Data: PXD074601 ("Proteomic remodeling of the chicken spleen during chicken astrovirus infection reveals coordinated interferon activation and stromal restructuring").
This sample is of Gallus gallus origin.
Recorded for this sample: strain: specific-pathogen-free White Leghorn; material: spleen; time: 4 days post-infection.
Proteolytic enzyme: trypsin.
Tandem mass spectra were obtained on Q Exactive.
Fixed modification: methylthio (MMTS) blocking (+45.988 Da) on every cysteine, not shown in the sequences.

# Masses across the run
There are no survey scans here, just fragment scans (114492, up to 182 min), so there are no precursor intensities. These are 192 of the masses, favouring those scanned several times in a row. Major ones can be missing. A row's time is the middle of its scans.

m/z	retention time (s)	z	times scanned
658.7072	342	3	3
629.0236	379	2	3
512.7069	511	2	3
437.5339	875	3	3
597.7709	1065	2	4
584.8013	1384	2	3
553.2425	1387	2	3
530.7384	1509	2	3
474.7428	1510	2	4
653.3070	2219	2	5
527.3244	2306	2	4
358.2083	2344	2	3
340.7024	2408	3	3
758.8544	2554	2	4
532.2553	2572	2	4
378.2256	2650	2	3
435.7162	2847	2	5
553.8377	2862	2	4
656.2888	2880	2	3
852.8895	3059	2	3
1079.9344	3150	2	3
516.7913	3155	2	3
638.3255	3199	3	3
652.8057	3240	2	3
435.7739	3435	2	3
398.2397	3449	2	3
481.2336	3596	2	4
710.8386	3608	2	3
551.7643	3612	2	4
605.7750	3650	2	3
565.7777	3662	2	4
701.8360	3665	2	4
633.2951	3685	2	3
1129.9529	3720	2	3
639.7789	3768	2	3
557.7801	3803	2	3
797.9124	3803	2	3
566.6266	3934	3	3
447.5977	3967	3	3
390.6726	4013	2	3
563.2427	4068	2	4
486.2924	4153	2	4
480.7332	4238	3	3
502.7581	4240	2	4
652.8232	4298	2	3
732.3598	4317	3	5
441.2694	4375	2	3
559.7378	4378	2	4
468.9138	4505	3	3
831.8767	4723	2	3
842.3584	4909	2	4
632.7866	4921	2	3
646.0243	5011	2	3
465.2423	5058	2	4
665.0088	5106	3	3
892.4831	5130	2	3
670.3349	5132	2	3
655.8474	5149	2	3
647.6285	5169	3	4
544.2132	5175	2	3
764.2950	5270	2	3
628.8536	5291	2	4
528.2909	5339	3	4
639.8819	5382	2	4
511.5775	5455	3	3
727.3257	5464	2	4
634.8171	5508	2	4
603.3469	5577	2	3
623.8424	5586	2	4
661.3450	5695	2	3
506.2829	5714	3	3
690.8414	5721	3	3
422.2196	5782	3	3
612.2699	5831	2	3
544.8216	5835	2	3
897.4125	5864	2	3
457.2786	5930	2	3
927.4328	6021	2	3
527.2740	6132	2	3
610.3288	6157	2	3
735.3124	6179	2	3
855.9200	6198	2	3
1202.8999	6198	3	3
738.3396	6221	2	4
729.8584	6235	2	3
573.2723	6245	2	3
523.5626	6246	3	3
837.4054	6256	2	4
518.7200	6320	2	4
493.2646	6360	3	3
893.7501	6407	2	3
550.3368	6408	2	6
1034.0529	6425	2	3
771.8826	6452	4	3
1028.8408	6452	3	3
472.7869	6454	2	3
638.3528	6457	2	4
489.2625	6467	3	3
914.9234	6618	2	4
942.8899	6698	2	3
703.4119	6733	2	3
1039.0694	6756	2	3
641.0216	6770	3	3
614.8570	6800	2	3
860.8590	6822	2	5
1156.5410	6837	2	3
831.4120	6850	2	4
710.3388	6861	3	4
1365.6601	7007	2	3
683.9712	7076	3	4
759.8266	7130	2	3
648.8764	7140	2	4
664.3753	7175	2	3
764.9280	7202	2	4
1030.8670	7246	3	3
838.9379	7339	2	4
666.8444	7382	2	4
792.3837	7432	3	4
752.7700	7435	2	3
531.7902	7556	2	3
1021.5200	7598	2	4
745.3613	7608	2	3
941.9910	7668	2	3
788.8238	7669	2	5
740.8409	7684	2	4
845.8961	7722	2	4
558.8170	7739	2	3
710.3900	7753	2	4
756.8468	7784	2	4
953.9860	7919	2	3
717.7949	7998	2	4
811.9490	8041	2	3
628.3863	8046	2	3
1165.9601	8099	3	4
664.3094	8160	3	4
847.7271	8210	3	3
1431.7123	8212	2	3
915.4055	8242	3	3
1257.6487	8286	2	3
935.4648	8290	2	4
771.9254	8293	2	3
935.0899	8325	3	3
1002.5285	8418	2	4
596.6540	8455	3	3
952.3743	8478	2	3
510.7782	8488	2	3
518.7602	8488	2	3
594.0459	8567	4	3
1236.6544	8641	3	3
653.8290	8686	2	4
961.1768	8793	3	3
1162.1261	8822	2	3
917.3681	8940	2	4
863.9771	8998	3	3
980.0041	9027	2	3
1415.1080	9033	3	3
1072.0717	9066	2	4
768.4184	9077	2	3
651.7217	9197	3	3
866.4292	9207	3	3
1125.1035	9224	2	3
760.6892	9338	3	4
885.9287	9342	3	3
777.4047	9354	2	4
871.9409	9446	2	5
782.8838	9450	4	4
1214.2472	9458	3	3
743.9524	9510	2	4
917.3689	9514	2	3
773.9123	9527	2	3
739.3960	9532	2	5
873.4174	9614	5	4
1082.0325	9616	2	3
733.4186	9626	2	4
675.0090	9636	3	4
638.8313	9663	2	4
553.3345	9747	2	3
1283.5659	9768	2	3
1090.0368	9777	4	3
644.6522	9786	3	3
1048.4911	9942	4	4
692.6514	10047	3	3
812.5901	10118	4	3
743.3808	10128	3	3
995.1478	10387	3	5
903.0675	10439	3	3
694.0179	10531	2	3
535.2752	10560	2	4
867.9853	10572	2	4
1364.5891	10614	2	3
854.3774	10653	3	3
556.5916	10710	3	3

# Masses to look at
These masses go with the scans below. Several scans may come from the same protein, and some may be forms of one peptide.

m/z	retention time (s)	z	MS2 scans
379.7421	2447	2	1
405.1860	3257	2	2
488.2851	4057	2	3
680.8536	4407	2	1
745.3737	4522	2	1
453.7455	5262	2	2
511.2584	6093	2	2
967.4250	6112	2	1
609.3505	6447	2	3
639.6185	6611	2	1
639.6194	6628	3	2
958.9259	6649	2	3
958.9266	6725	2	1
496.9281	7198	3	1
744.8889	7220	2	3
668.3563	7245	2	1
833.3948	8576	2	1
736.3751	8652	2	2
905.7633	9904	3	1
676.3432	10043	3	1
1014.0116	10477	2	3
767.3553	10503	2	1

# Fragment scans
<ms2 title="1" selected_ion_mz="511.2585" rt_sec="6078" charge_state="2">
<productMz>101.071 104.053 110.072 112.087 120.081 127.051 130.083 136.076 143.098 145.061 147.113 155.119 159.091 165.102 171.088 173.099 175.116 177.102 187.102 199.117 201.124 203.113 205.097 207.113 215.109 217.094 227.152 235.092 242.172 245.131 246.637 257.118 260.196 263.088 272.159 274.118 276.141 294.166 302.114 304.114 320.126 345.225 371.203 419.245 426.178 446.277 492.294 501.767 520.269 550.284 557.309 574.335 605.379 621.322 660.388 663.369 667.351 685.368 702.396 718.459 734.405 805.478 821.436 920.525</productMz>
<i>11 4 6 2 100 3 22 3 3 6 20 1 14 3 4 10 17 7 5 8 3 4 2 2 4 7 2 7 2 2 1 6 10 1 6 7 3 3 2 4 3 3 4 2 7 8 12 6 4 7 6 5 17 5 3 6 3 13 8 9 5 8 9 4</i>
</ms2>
Peak assignments:
mz,ion
147.113,y1
260.196,y2
446.277,y3
574.335,y4
702.396,y5
320.126,b3
557.309,y4-NH3
685.368,y5-NH3
302.114,b3-H2O
145.061,a2
177.102,internal-GF-CO
205.097,internal-GF
101.071,Imm-Q
120.081,Imm-F
159.091,Imm-W
Peptide: DGFQQWLK
Reliability: secure, 99%

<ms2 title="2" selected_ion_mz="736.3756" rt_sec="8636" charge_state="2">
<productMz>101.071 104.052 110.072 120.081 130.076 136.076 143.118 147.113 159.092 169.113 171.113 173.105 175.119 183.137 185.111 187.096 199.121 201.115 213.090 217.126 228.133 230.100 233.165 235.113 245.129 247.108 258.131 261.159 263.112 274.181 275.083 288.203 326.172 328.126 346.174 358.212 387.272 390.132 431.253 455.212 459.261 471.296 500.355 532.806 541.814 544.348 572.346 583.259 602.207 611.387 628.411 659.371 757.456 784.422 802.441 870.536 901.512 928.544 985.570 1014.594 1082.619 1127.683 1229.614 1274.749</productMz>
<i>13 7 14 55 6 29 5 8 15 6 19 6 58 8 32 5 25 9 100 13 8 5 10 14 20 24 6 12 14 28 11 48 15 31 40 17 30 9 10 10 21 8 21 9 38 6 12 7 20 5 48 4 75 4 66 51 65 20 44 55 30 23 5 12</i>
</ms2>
Peak assignments:
mz,ion
175.119,y1
387.272,y3
500.355,y4
628.411,y5
757.456,y6
870.536,y7
985.570,y8
1082.619,y9
541.814,y9²⁺
390.132,b3
602.207,b5
611.387,y5-NH3
532.806,y9-H2O²⁺
247.108,a2
326.172,internal-PDL
455.212,internal-PDLE
101.071,Imm-Q
136.076,Imm-Y
Peptide: (pyro)-QYDPDLEQLLVR
Reliability: secure, 99%
Likely also present: TPFLLVGTQIDLR [z=2] - y2 288.203, b3 346.174, b4 459.261, b5 572.346, y7 802.441, y8 901.512, y9 1014.594, y10 1127.683, y11 1274.749

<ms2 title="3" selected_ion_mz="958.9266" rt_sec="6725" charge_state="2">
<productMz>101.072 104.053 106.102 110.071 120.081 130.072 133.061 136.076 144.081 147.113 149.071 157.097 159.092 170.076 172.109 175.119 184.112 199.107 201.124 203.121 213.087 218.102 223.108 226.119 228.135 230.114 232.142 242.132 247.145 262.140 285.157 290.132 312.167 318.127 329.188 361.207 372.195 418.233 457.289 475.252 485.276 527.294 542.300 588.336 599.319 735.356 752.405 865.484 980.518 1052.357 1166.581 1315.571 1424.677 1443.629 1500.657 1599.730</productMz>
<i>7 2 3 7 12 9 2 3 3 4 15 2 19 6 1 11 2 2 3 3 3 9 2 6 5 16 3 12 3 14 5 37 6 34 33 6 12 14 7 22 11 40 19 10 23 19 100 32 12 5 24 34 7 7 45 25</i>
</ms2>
Peak assignments:
mz,ion
175.119,y1
232.142,y2
329.188,y3
527.294,y5
752.405,y7
865.484,y8
980.518,y9
1166.581,y11
1315.571,y12
1443.629,y13
1500.657,y14
1599.730,y15
318.127,b2
1052.357,b9
312.167,y3-NH3
290.132,a2
157.097,internal-VG
199.107,internal-PT
226.119,internal-PQ
285.157,internal-VGQ
101.072,Imm-Q
104.053,Imm-M
159.092,Imm-W
Peptide: WMVGQCGEDIPQPTPGR
Reliability: secure, 99%

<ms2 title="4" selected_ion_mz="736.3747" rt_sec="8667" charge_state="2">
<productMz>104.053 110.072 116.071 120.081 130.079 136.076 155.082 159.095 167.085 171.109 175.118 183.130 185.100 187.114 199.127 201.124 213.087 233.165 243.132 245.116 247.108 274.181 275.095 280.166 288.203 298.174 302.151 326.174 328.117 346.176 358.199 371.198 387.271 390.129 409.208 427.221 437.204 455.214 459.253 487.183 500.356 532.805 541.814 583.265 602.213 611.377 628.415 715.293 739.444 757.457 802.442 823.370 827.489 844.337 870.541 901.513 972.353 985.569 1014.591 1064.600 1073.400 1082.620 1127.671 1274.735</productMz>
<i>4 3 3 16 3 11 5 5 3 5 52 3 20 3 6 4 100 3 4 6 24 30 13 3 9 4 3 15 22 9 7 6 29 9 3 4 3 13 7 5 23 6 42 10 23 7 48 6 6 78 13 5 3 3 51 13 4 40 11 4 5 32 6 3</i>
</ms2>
Same precursor as scan 2. Recurring here: that scan's y3, y4, y5, y6, y7, y8, y9 and y9²⁺.
Peak assignments:
mz,ion
175.118,y1
387.271,y3
500.356,y4
628.415,y5
757.457,y6
870.541,y7
985.569,y8
1082.620,y9
541.814,y9²⁺
390.129,b3
487.183,b4
602.213,b5
715.293,b6
844.337,b7
739.444,y6-H2O
532.805,y9-H2O²⁺
247.108,a2
213.087,internal-DP
243.132,internal-LE
326.174,internal-PDL
455.214,internal-PDLE
136.076,Imm-Y
Peptide: (pyro)-QYDPDLEQLLVR
Reliability: secure, 99%

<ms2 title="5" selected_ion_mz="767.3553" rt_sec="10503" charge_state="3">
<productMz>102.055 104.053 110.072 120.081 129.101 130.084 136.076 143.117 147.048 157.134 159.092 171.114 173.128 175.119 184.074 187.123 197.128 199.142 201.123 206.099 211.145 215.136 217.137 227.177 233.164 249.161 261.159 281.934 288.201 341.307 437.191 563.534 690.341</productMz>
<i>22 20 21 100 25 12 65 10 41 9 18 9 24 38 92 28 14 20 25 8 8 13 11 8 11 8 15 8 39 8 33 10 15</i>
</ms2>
Peak assignments: no assignments
Peptide: no peptide assigned

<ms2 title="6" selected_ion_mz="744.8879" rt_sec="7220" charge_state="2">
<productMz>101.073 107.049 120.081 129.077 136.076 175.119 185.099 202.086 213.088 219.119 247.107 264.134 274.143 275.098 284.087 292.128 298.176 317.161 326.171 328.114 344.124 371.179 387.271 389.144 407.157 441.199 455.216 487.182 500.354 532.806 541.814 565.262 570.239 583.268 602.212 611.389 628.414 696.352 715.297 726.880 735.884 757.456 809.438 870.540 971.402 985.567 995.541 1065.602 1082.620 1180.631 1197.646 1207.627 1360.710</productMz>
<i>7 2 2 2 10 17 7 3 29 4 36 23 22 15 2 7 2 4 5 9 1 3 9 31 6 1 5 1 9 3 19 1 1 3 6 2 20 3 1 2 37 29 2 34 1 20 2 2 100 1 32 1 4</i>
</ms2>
Relative to scan 2, this peptide measures about 17.02 Da heavier. Shared peaks include scan 2's y3, y4, y5, y6, y7, y8, y9 and y9²⁺. Shifted by that mass: that scan's b3 to 407.157.
Peak assignments:
mz,ion
175.119,y1
387.271,y3
500.354,y4
628.414,y5
757.456,y6
870.540,y7
985.567,y8
1082.620,y9
541.814,y9²⁺
1197.646,y10
1360.710,y11
292.128,b2
407.157,b3
611.389,y5-NH3
1065.602,y9-NH3
532.806,y9-H2O²⁺
1180.631,y10-NH3
389.144,b3-H2O
487.182,b4-NH3
602.212,b5-NH3
715.297,b6-NH3
971.402,b8-H2O
101.073,a1
264.134,a2
735.884,precursor-H2O²⁺
213.088,internal-DP
326.171,internal-PDL
328.114,internal-DPD
441.199,internal-DPDL
455.216,internal-PDLE
583.268,internal-PDLEQ
696.352,internal-PDLEQL
136.076,Imm-Y
Peptide: QYDPDLEQLLVR
Reliability: secure, 99%

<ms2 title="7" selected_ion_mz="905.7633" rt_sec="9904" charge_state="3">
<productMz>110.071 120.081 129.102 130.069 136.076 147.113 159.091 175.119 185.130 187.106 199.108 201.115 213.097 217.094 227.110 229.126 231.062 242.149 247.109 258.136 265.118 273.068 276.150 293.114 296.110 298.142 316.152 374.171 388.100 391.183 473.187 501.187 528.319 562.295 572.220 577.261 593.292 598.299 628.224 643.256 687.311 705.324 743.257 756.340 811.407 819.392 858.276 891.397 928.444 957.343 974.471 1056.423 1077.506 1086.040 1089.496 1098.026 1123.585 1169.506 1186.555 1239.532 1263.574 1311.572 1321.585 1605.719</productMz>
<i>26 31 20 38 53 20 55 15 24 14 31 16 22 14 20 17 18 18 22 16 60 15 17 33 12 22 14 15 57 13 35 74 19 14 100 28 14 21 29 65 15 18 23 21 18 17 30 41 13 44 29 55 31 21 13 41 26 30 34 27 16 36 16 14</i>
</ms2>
Peak assignments:
mz,ion
147.113,y1
391.183,y3
577.261,y4
705.324,y5
891.397,y6
1077.506,y8
1263.574,y9
1605.719,y12
928.444,y14²⁺
1098.026,y17²⁺
293.114,b2
129.102,y1-H2O
130.069,y2-NH3²⁺
687.311,y5-H2O
374.171,b3-H2O
1321.585,b11-H2O
265.118,a2
110.071,Imm-H
136.076,Imm-Y
159.091,Imm-W
Peptide: EYVEPELHINDLWSVWQWDEK
Reliability: secure, 99%

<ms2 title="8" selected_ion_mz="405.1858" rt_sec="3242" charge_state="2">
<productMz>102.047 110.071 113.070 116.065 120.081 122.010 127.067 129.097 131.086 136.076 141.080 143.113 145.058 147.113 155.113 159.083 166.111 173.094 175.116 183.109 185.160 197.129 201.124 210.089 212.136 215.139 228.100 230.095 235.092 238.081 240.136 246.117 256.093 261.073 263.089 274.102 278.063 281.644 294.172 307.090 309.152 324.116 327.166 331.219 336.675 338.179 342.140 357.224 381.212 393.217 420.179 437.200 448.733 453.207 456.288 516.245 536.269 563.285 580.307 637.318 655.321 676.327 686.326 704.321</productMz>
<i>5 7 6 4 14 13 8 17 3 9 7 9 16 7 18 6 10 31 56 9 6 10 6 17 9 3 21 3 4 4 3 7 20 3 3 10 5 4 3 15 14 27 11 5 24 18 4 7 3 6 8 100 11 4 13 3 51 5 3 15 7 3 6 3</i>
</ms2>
Peak assignments:
mz,ion
324.116,y2
437.200,y3
536.269,y4
637.318,y5
274.102,b3
307.090,y2-NH3
676.327,y6-H2O
256.093,b3-H2O
201.124,internal-TV
235.092,internal-LC-CO
263.089,internal-LC
Peptide: DGTVLCR
Reliability: secure, 99%

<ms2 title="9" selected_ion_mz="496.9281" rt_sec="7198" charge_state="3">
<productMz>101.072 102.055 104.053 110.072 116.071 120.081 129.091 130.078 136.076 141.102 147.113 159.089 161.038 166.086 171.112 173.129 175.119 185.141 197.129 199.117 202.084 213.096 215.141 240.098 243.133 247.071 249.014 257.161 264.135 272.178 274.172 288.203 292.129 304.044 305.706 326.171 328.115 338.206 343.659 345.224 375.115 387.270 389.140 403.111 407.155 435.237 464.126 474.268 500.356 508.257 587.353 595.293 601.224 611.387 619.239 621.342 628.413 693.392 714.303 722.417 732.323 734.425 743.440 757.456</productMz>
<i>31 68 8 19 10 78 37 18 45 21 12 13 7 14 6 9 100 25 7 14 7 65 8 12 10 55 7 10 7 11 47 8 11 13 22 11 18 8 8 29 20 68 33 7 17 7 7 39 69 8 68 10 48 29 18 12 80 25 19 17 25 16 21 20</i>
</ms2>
Same neutral mass as scan 6, in a different charge state and at about the same time. Recurring here: scan 6's b2, b3, y1, y3, y4, y5 and y6.
Peak assignments:
mz,ion
175.119,y1
387.270,y3
500.356,y4
628.413,y5
757.456,y6
292.129,b2
407.155,b3
619.239,b5
732.323,b6
257.161,y2-NH3
611.387,y5-NH3
601.224,b5-H2O
714.303,b6-H2O
101.072,a1
264.135,a2
326.171,internal-PDL
328.115,internal-DPD
102.055,Imm-E
136.076,Imm-Y
Peptide: QYDPDLEQLLVR
Reliability: secure, 99%

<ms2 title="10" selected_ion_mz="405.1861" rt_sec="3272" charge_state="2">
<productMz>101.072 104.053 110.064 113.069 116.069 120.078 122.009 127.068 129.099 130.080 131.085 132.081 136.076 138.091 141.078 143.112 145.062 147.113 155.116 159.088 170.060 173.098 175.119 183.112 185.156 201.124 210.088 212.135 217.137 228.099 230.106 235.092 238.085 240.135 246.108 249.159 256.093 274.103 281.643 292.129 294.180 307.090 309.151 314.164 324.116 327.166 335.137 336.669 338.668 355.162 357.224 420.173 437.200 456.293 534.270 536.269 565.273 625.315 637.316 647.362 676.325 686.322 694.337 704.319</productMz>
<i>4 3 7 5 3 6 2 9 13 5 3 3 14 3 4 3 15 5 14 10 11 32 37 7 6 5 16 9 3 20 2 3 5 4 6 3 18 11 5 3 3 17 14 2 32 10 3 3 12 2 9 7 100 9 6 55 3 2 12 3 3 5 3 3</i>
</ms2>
Same precursor as scan 8. Recurring here: that scan's b3, y2, y3, y4 and y5.
Peak assignments:
mz,ion
175.119,y1
324.116,y2
437.200,y3
536.269,y4
637.316,y5
694.337,y6
274.103,b3
307.090,y2-NH3
420.173,y3-NH3
676.325,y6-H2O
338.668,y6-H2O²⁺
256.093,b3-H2O
355.162,b4-H2O
145.062,a2
246.108,a3
183.112,internal-TV-H2O
201.124,internal-TV
Peptide: DGTVLCR
Reliability: secure, 99%

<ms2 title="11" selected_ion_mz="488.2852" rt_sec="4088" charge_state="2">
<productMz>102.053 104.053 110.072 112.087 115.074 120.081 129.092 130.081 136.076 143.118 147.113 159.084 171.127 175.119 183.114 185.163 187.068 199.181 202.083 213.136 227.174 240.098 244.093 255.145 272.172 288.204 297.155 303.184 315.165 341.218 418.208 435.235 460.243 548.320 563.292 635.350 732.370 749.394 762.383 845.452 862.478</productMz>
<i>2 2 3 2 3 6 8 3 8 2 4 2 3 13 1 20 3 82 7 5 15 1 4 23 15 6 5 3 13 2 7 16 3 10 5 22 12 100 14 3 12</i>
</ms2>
Peak assignments:
mz,ion
175.119,y1
272.172,y2
435.235,y3
548.320,y4
635.350,y5
749.394,y6
862.478,y7
227.174,b2
341.218,b3
255.145,y2-NH3
418.208,y3-NH3
732.370,y6-NH3
845.452,y7-NH3
199.181,a2
202.083,internal-NS
297.155,internal-INS-H2O
315.165,internal-INS
112.087,Imm-R-NH3
136.076,Imm-Y
Peptide: LINSLYPR
Reliability: secure, 99%

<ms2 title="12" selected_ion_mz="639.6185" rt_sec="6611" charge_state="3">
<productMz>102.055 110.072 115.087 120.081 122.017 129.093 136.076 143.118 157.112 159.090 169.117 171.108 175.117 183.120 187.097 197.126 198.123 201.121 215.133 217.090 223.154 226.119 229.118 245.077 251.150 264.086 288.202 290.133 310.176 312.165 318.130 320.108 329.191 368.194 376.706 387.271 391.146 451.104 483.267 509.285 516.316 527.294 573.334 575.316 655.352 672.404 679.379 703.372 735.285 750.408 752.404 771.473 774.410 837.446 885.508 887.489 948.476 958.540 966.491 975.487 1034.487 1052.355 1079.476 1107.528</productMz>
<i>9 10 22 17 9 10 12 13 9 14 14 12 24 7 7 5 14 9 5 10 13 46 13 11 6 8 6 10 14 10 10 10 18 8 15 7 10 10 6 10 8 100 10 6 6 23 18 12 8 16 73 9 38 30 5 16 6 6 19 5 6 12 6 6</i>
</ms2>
The same neutral mass as scan 3, at another charge, but 2 min earlier. The peaks in common include scan 3's b2, b9, y1, y3, y5 and y7.
Peak assignments:
mz,ion
175.117,y1
329.191,y3
527.294,y5
655.352,y6
752.404,y7
376.706,y7²⁺
318.130,b2
1052.355,b9
312.165,y3-NH3
509.285,y5-H2O
368.194,y7-NH3²⁺
290.133,a2
102.055,Imm-E
159.090,Imm-W
Peptide: WMVGQCGEDIPQPTPGR
Reliability: probable, 90%

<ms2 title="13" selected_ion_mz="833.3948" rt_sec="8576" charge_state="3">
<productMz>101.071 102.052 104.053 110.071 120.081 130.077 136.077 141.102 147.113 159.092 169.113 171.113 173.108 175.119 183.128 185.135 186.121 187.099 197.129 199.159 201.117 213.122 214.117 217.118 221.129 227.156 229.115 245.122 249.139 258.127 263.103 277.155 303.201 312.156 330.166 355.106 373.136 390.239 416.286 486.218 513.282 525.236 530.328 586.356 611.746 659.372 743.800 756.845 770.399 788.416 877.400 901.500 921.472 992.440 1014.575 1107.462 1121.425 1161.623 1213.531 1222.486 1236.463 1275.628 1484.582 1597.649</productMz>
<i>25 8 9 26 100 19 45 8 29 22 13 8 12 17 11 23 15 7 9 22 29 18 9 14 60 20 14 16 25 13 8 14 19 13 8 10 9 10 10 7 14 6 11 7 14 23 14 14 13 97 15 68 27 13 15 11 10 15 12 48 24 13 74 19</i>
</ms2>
Peak assignments:
mz,ion
147.113,y1
303.201,y3
416.286,y4
530.328,y5
659.372,y6
788.416,y7
901.500,y8
1014.575,y9
877.400,b7
992.440,b8
1107.462,b9
1222.486,b10
611.746,b10²⁺
1484.582,b12
1597.649,b13
770.399,y7-H2O
221.129,a2
171.113,internal-LG
263.103,internal-FD
373.136,internal-EEN
486.218,internal-IEEN
120.081,Imm-F
Peptide: TFDDRLEDDDFDLIEENLGVK
Reliability: probable, 90%

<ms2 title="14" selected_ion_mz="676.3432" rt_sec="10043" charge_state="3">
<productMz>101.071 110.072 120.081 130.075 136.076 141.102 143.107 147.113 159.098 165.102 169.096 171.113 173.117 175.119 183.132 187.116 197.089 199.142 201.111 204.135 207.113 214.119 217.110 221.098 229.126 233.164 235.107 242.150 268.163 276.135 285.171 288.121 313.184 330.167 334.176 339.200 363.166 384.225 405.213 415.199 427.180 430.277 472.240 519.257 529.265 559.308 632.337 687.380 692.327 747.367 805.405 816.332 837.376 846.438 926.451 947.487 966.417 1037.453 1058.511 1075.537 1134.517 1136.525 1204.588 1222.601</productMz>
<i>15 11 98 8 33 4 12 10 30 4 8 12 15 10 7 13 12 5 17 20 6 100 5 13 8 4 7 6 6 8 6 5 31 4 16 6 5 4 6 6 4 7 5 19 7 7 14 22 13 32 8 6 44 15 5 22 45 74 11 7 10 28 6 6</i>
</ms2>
Peak assignments:
mz,ion
147.113,y1
204.135,y2
519.257,y4
632.337,y5
747.367,y6
846.438,y7
947.487,y8
1075.537,y9
1222.601,y10
334.176,b3
405.213,b4
692.327,b7
805.405,b8
1058.511,y9-NH3
529.265,y9-H2O²⁺
1204.588,y10-H2O
242.150,internal-GIA
288.121,internal-ATD
330.167,internal-TDI
415.199,internal-DLW
101.071,Imm-Q
120.081,Imm-F
136.076,Imm-Y
Peptide: YGIAATDIFQTVDLWEGK
Reliability: secure, 99%

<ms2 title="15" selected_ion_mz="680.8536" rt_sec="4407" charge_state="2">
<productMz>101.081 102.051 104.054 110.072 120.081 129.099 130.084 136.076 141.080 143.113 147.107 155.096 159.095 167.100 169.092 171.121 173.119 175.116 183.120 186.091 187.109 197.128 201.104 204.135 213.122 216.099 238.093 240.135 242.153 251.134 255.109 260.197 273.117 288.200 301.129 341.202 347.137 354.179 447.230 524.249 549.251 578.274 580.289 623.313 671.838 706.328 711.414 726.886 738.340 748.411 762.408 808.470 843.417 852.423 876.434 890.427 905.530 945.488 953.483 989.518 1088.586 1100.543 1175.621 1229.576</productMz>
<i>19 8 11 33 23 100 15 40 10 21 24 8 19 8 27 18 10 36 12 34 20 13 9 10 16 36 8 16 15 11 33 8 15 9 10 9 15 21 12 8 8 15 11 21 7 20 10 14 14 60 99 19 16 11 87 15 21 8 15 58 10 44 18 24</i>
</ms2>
Peak assignments:
mz,ion
175.116,y1
447.230,y4
578.274,y5
706.328,y6
876.434,y8
989.518,y9
1088.586,y10
1175.621,y11
273.117,b3
255.109,b3-H2O
354.179,b4-H2O
953.483,b10-H2O
104.054,Imm-M
Peptide: GQSVIGLQMGTNR
Reliability: secure, 99%

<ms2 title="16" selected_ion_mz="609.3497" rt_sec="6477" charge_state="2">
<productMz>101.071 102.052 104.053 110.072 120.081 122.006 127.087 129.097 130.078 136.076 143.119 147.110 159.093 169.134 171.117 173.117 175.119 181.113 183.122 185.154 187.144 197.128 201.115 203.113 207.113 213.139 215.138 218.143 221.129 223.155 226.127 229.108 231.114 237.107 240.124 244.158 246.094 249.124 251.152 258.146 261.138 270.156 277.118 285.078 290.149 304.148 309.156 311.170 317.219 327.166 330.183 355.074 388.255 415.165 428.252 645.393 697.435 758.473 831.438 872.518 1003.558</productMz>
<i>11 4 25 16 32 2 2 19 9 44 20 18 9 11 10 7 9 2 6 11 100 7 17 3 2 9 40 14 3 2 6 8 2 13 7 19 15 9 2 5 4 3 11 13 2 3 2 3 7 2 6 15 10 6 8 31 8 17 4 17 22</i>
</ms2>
Peak assignments:
mz,ion
147.110,y1
317.219,y3
388.255,y4
645.393,y7
758.473,y8
872.518,y9
1003.558,y10
215.138,b2
428.252,y9-NH3²⁺
197.128,b2-H2O
187.144,a2
258.146,internal-LGS
104.053,Imm-M
Peptide: TLMNLGSLAVAK
Reliability: secure, 99%

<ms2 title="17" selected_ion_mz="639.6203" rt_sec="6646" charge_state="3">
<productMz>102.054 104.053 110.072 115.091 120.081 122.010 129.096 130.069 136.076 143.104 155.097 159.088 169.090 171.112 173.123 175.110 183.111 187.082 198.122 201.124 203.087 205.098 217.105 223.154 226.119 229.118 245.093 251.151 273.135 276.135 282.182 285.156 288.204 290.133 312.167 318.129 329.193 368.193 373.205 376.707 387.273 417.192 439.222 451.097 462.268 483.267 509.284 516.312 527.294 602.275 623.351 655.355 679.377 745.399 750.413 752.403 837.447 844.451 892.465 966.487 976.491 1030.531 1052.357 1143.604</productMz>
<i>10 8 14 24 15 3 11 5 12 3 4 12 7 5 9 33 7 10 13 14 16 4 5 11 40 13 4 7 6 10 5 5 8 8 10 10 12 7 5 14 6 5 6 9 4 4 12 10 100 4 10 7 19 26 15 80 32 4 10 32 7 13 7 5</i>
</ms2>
Same neutral mass as scan 3, in a different charge state. The peaks in common include that scan's b2, b9, y3, y5 and y7.
Peak assignments:
mz,ion
329.193,y3
527.294,y5
655.355,y6
752.403,y7
376.707,y7²⁺
318.129,b2
417.192,b3
602.275,b5
1052.357,b9
312.167,y3-NH3
509.284,y5-H2O
368.193,y7-NH3²⁺
290.133,a2
285.156,internal-VGQ
451.097,internal-CGED
102.054,Imm-E
104.053,Imm-M
Peptide: WMVGQCGEDIPQPTPGR
Reliability: secure, 99%

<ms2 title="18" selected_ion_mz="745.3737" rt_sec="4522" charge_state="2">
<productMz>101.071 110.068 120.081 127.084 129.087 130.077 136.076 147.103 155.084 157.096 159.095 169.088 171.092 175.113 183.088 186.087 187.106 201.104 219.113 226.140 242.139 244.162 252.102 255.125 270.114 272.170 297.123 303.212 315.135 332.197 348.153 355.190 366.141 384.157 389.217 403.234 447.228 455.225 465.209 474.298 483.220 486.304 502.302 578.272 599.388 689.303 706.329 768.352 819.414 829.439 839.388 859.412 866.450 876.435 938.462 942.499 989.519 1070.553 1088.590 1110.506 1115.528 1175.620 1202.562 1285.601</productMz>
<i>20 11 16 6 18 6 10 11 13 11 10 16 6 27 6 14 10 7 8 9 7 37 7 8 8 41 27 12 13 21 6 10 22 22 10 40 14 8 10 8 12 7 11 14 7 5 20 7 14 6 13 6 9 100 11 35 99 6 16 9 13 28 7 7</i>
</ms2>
Against scan 15, the neutral mass is about 129.04 Da heavier. Recurring here: scan 15's y4, y5, y6, y8, y9, y10 and y11.
Peak assignments:
mz,ion
447.228,y4
578.272,y5
706.329,y6
819.414,y7
876.435,y8
989.519,y9
1088.590,y10
1175.620,y11
689.303,y6-NH3
859.412,y8-NH3
297.123,b3-H2O
483.220,b5-H2O
101.071,Imm-Q
Peptide: EGQSVIGLQMGTNR
Reliability: secure, 99%

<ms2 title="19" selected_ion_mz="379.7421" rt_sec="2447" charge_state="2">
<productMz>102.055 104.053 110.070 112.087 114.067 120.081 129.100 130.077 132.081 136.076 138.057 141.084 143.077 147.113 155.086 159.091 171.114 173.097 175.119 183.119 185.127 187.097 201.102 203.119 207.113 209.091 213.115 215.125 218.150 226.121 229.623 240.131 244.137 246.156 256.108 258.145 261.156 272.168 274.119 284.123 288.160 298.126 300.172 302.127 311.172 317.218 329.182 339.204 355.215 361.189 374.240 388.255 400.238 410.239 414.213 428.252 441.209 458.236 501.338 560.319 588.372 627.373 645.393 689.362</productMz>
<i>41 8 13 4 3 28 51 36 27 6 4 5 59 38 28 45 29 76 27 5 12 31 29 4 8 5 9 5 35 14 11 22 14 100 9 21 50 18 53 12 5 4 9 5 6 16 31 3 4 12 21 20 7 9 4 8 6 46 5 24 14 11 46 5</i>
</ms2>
Against scan 16, this peptide measures about 459.22 Da lighter. Shared peaks include scan 16's y1, y3, y4 and y7.
Peak assignments:
mz,ion
147.113,y1
218.150,y2
317.218,y3
388.255,y4
501.338,y5
588.372,y6
645.393,y7
171.114,b2
258.145,b3
Peptide: LGSLAVAK
Reliability: secure, 99%

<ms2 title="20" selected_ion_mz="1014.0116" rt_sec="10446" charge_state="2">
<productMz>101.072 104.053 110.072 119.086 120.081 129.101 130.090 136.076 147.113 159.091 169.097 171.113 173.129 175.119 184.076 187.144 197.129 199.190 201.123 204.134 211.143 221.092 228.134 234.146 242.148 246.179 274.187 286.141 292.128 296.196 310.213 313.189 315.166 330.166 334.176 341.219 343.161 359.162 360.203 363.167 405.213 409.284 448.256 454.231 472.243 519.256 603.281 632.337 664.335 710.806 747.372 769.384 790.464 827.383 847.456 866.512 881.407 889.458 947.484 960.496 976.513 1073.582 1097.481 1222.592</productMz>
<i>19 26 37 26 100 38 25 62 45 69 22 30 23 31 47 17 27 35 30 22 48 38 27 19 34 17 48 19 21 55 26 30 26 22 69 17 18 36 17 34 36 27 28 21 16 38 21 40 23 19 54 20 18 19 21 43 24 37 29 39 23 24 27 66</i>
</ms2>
Same neutral mass as scan 14, in a different charge state, but 7 min later. The peaks in common include that scan's b3, b4, y1, y2, y4, y5, y6 and y8.
Peak assignments:
mz,ion
147.113,y1
204.134,y2
519.256,y4
632.337,y5
747.372,y6
947.484,y8
221.092,b2
334.176,b3
405.213,b4
129.101,y1-H2O
315.166,y3-H2O
242.148,internal-GIA
313.189,internal-GIAA
330.166,internal-TDI
101.072,Imm-Q
120.081,Imm-F
136.076,Imm-Y
159.091,Imm-W
Peptide: YGIAATDIFQTVDLWEGK
Reliability: secure, 99%

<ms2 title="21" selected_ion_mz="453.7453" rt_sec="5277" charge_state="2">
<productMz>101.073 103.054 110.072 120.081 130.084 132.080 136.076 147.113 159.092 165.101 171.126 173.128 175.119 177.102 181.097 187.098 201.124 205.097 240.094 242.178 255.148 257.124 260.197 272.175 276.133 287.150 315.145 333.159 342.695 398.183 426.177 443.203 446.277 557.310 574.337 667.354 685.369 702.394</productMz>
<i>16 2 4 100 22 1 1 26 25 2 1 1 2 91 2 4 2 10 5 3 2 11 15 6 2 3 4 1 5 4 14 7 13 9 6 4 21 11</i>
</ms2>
Compared with scan 1, the neutral mass is about 115.03 Da lighter. Recurring here: that scan's y1, y2, y3, y4 and y5. Shifted by that mass: that scan's b3 to 205.097 (b2 here).
Peak assignments:
mz,ion
147.113,y1
260.197,y2
446.277,y3
574.337,y4
702.394,y5
205.097,b2
333.159,b3
130.084,y1-NH3
557.310,y4-NH3
685.369,y5-NH3
315.145,b3-H2O
443.203,b4-H2O
177.102,a2
257.124,internal-QQ
276.133,internal-FQ
120.081,Imm-F
159.092,Imm-W
Peptide: GFQQWLK
Reliability: secure, 98%

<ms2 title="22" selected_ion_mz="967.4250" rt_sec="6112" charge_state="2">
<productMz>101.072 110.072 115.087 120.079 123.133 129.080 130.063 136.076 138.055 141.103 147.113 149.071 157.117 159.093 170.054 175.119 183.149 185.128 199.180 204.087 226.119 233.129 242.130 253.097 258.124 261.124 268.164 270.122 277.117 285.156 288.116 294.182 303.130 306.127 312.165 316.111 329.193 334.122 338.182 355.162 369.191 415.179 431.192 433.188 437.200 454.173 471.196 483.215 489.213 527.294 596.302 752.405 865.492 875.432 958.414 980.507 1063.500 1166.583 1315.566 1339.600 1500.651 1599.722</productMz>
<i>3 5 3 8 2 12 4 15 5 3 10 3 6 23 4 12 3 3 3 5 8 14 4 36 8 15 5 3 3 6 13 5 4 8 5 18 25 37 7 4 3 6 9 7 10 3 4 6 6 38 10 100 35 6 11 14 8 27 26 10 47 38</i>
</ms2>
Peak assignments:
mz,ion
175.119,y1
329.193,y3
527.294,y5
752.405,y7
865.492,y8
980.507,y9
1166.583,y11
1315.566,y12
1500.651,y14
1599.722,y15
334.122,b2
433.188,b3
312.165,y3-NH3
270.122,b2-CH4SO
316.111,b2-H2O
369.191,b3-CH4SO
415.179,b3-H2O
306.127,a2
958.414,precursor-NH3²⁺
226.119,internal-PQ
285.156,internal-VGQ
101.072,Imm-Q
159.093,Imm-W
Peptide: WM(ox)VGQCGEDIPQPTPGR isolated at M+1
Reliability: probable, 95%

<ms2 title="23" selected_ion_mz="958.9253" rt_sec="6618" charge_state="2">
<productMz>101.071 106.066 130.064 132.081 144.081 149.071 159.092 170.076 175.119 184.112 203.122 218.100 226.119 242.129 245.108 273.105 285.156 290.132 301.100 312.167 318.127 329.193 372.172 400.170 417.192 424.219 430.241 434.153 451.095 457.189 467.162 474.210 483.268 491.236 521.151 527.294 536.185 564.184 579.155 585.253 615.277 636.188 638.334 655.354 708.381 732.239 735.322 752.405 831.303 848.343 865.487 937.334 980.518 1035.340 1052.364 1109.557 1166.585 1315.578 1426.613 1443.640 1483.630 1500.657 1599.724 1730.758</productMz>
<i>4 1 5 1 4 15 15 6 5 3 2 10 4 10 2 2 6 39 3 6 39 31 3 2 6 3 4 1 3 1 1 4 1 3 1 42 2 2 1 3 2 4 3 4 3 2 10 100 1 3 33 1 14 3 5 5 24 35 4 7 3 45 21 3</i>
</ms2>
Same neutral mass as scan 12, in a different charge state and at about the same time. Shared peaks include scan 12's b2, b9, y1, y3, y5, y6 and y7.
Peak assignments:
mz,ion
175.119,y1
329.193,y3
430.241,y4
527.294,y5
655.354,y6
752.405,y7
865.487,y8
980.518,y9
1109.557,y10
1166.585,y11
1315.578,y12
1443.640,y13
1500.657,y14
1599.724,y15
1730.758,y16
318.127,b2
417.192,b3
937.334,b8
1052.364,b9
312.167,y3-NH3
1426.613,y13-NH3
1483.630,y14-NH3
585.253,b5-NH3
1035.340,b9-NH3
290.132,a2
226.119,internal-PQ
285.156,internal-VGQ
424.219,internal-PQPT
434.153,internal-VGQC
451.095,internal-CGED
101.071,Imm-Q
159.092,Imm-W
Peptide: WMVGQCGEDIPQPTPGR
Reliability: secure, 99%

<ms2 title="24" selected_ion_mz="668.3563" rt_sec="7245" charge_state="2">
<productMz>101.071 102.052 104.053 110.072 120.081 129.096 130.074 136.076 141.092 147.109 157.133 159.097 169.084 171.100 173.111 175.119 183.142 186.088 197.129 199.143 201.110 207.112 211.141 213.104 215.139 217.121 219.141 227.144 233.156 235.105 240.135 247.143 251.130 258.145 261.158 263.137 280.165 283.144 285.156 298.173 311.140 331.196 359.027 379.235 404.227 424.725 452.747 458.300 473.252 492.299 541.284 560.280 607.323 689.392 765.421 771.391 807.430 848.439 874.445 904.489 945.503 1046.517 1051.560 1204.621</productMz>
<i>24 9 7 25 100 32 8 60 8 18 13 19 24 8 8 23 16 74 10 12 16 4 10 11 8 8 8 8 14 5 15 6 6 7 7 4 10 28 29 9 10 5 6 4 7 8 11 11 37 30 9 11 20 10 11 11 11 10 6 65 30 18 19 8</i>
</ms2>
Peak assignments:
mz,ion
175.119,y1
492.299,y4
607.323,y5
807.430,y7
404.227,y7²⁺
904.489,y8
452.747,y8²⁺
1051.560,y9
186.088,b2
285.156,b3
101.071,Imm-Q
120.081,Imm-F
Peptide: GQVFPTVN(deam)GLFR
Reliability: secure, 99%

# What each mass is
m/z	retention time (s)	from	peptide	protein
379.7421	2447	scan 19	LGSLAVAK	TAGLN2
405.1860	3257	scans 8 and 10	DGTVLCR	TAGLN2
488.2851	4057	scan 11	LINSLYPR	TAGLN2
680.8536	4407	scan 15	GQSVIGLQMGTNR	TAGLN2
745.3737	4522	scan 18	EGQSVIGLQMGTNR	TAGLN2
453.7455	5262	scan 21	GFQQWLK	TAGLN2
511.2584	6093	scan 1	DGFQQWLK	TAGLN2
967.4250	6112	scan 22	WM(ox)VGQCGEDIPQPTPGR isolated at M+1	TAGLN2
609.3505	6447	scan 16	TLMNLGSLAVAK	TAGLN2
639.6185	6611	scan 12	WMVGQCGEDIPQPTPGR	TAGLN2
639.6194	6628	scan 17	WMVGQCGEDIPQPTPGR	TAGLN2
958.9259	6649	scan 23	WMVGQCGEDIPQPTPGR	TAGLN2
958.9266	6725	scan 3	WMVGQCGEDIPQPTPGR	TAGLN2
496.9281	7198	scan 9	QYDPDLEQLLVR	TAGLN2
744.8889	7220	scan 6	QYDPDLEQLLVR	TAGLN2
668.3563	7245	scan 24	GQVFPTVN(deam)GLFR	SUPT6H
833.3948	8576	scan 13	TFDDRLEDDDFDLIEENLGVK	SUPT6H
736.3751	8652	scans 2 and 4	(pyro)-QYDPDLEQLLVR	TAGLN2
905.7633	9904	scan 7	EYVEPELHINDLWSVWQWDEK	SUPT6H
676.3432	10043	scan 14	YGIAATDIFQTVDLWEGK	TAGLN2
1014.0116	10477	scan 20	YGIAATDIFQTVDLWEGK	TAGLN2
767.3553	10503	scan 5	unknown	-

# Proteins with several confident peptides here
- Scans 1, 2, 3, 4, 6, 8, 9, 10, 11, 12, 14, 15, 16, 17, 18, 19, 20, 21, 22 and 23: 11 peptides of Transgelin (TAGLN2, A0A8V1ALH2). These scans cover residues 115-166, 197-214, 222-233 and 263-276 of its 293 residues.
- Scans 7, 13 and 24: 3 peptides of Transcription elongation factor SPT6 (SUPT6H, A0A8V1AIS5). These scans cover residues 90-110, 381-401 and 1510-1521 of its 1738 residues.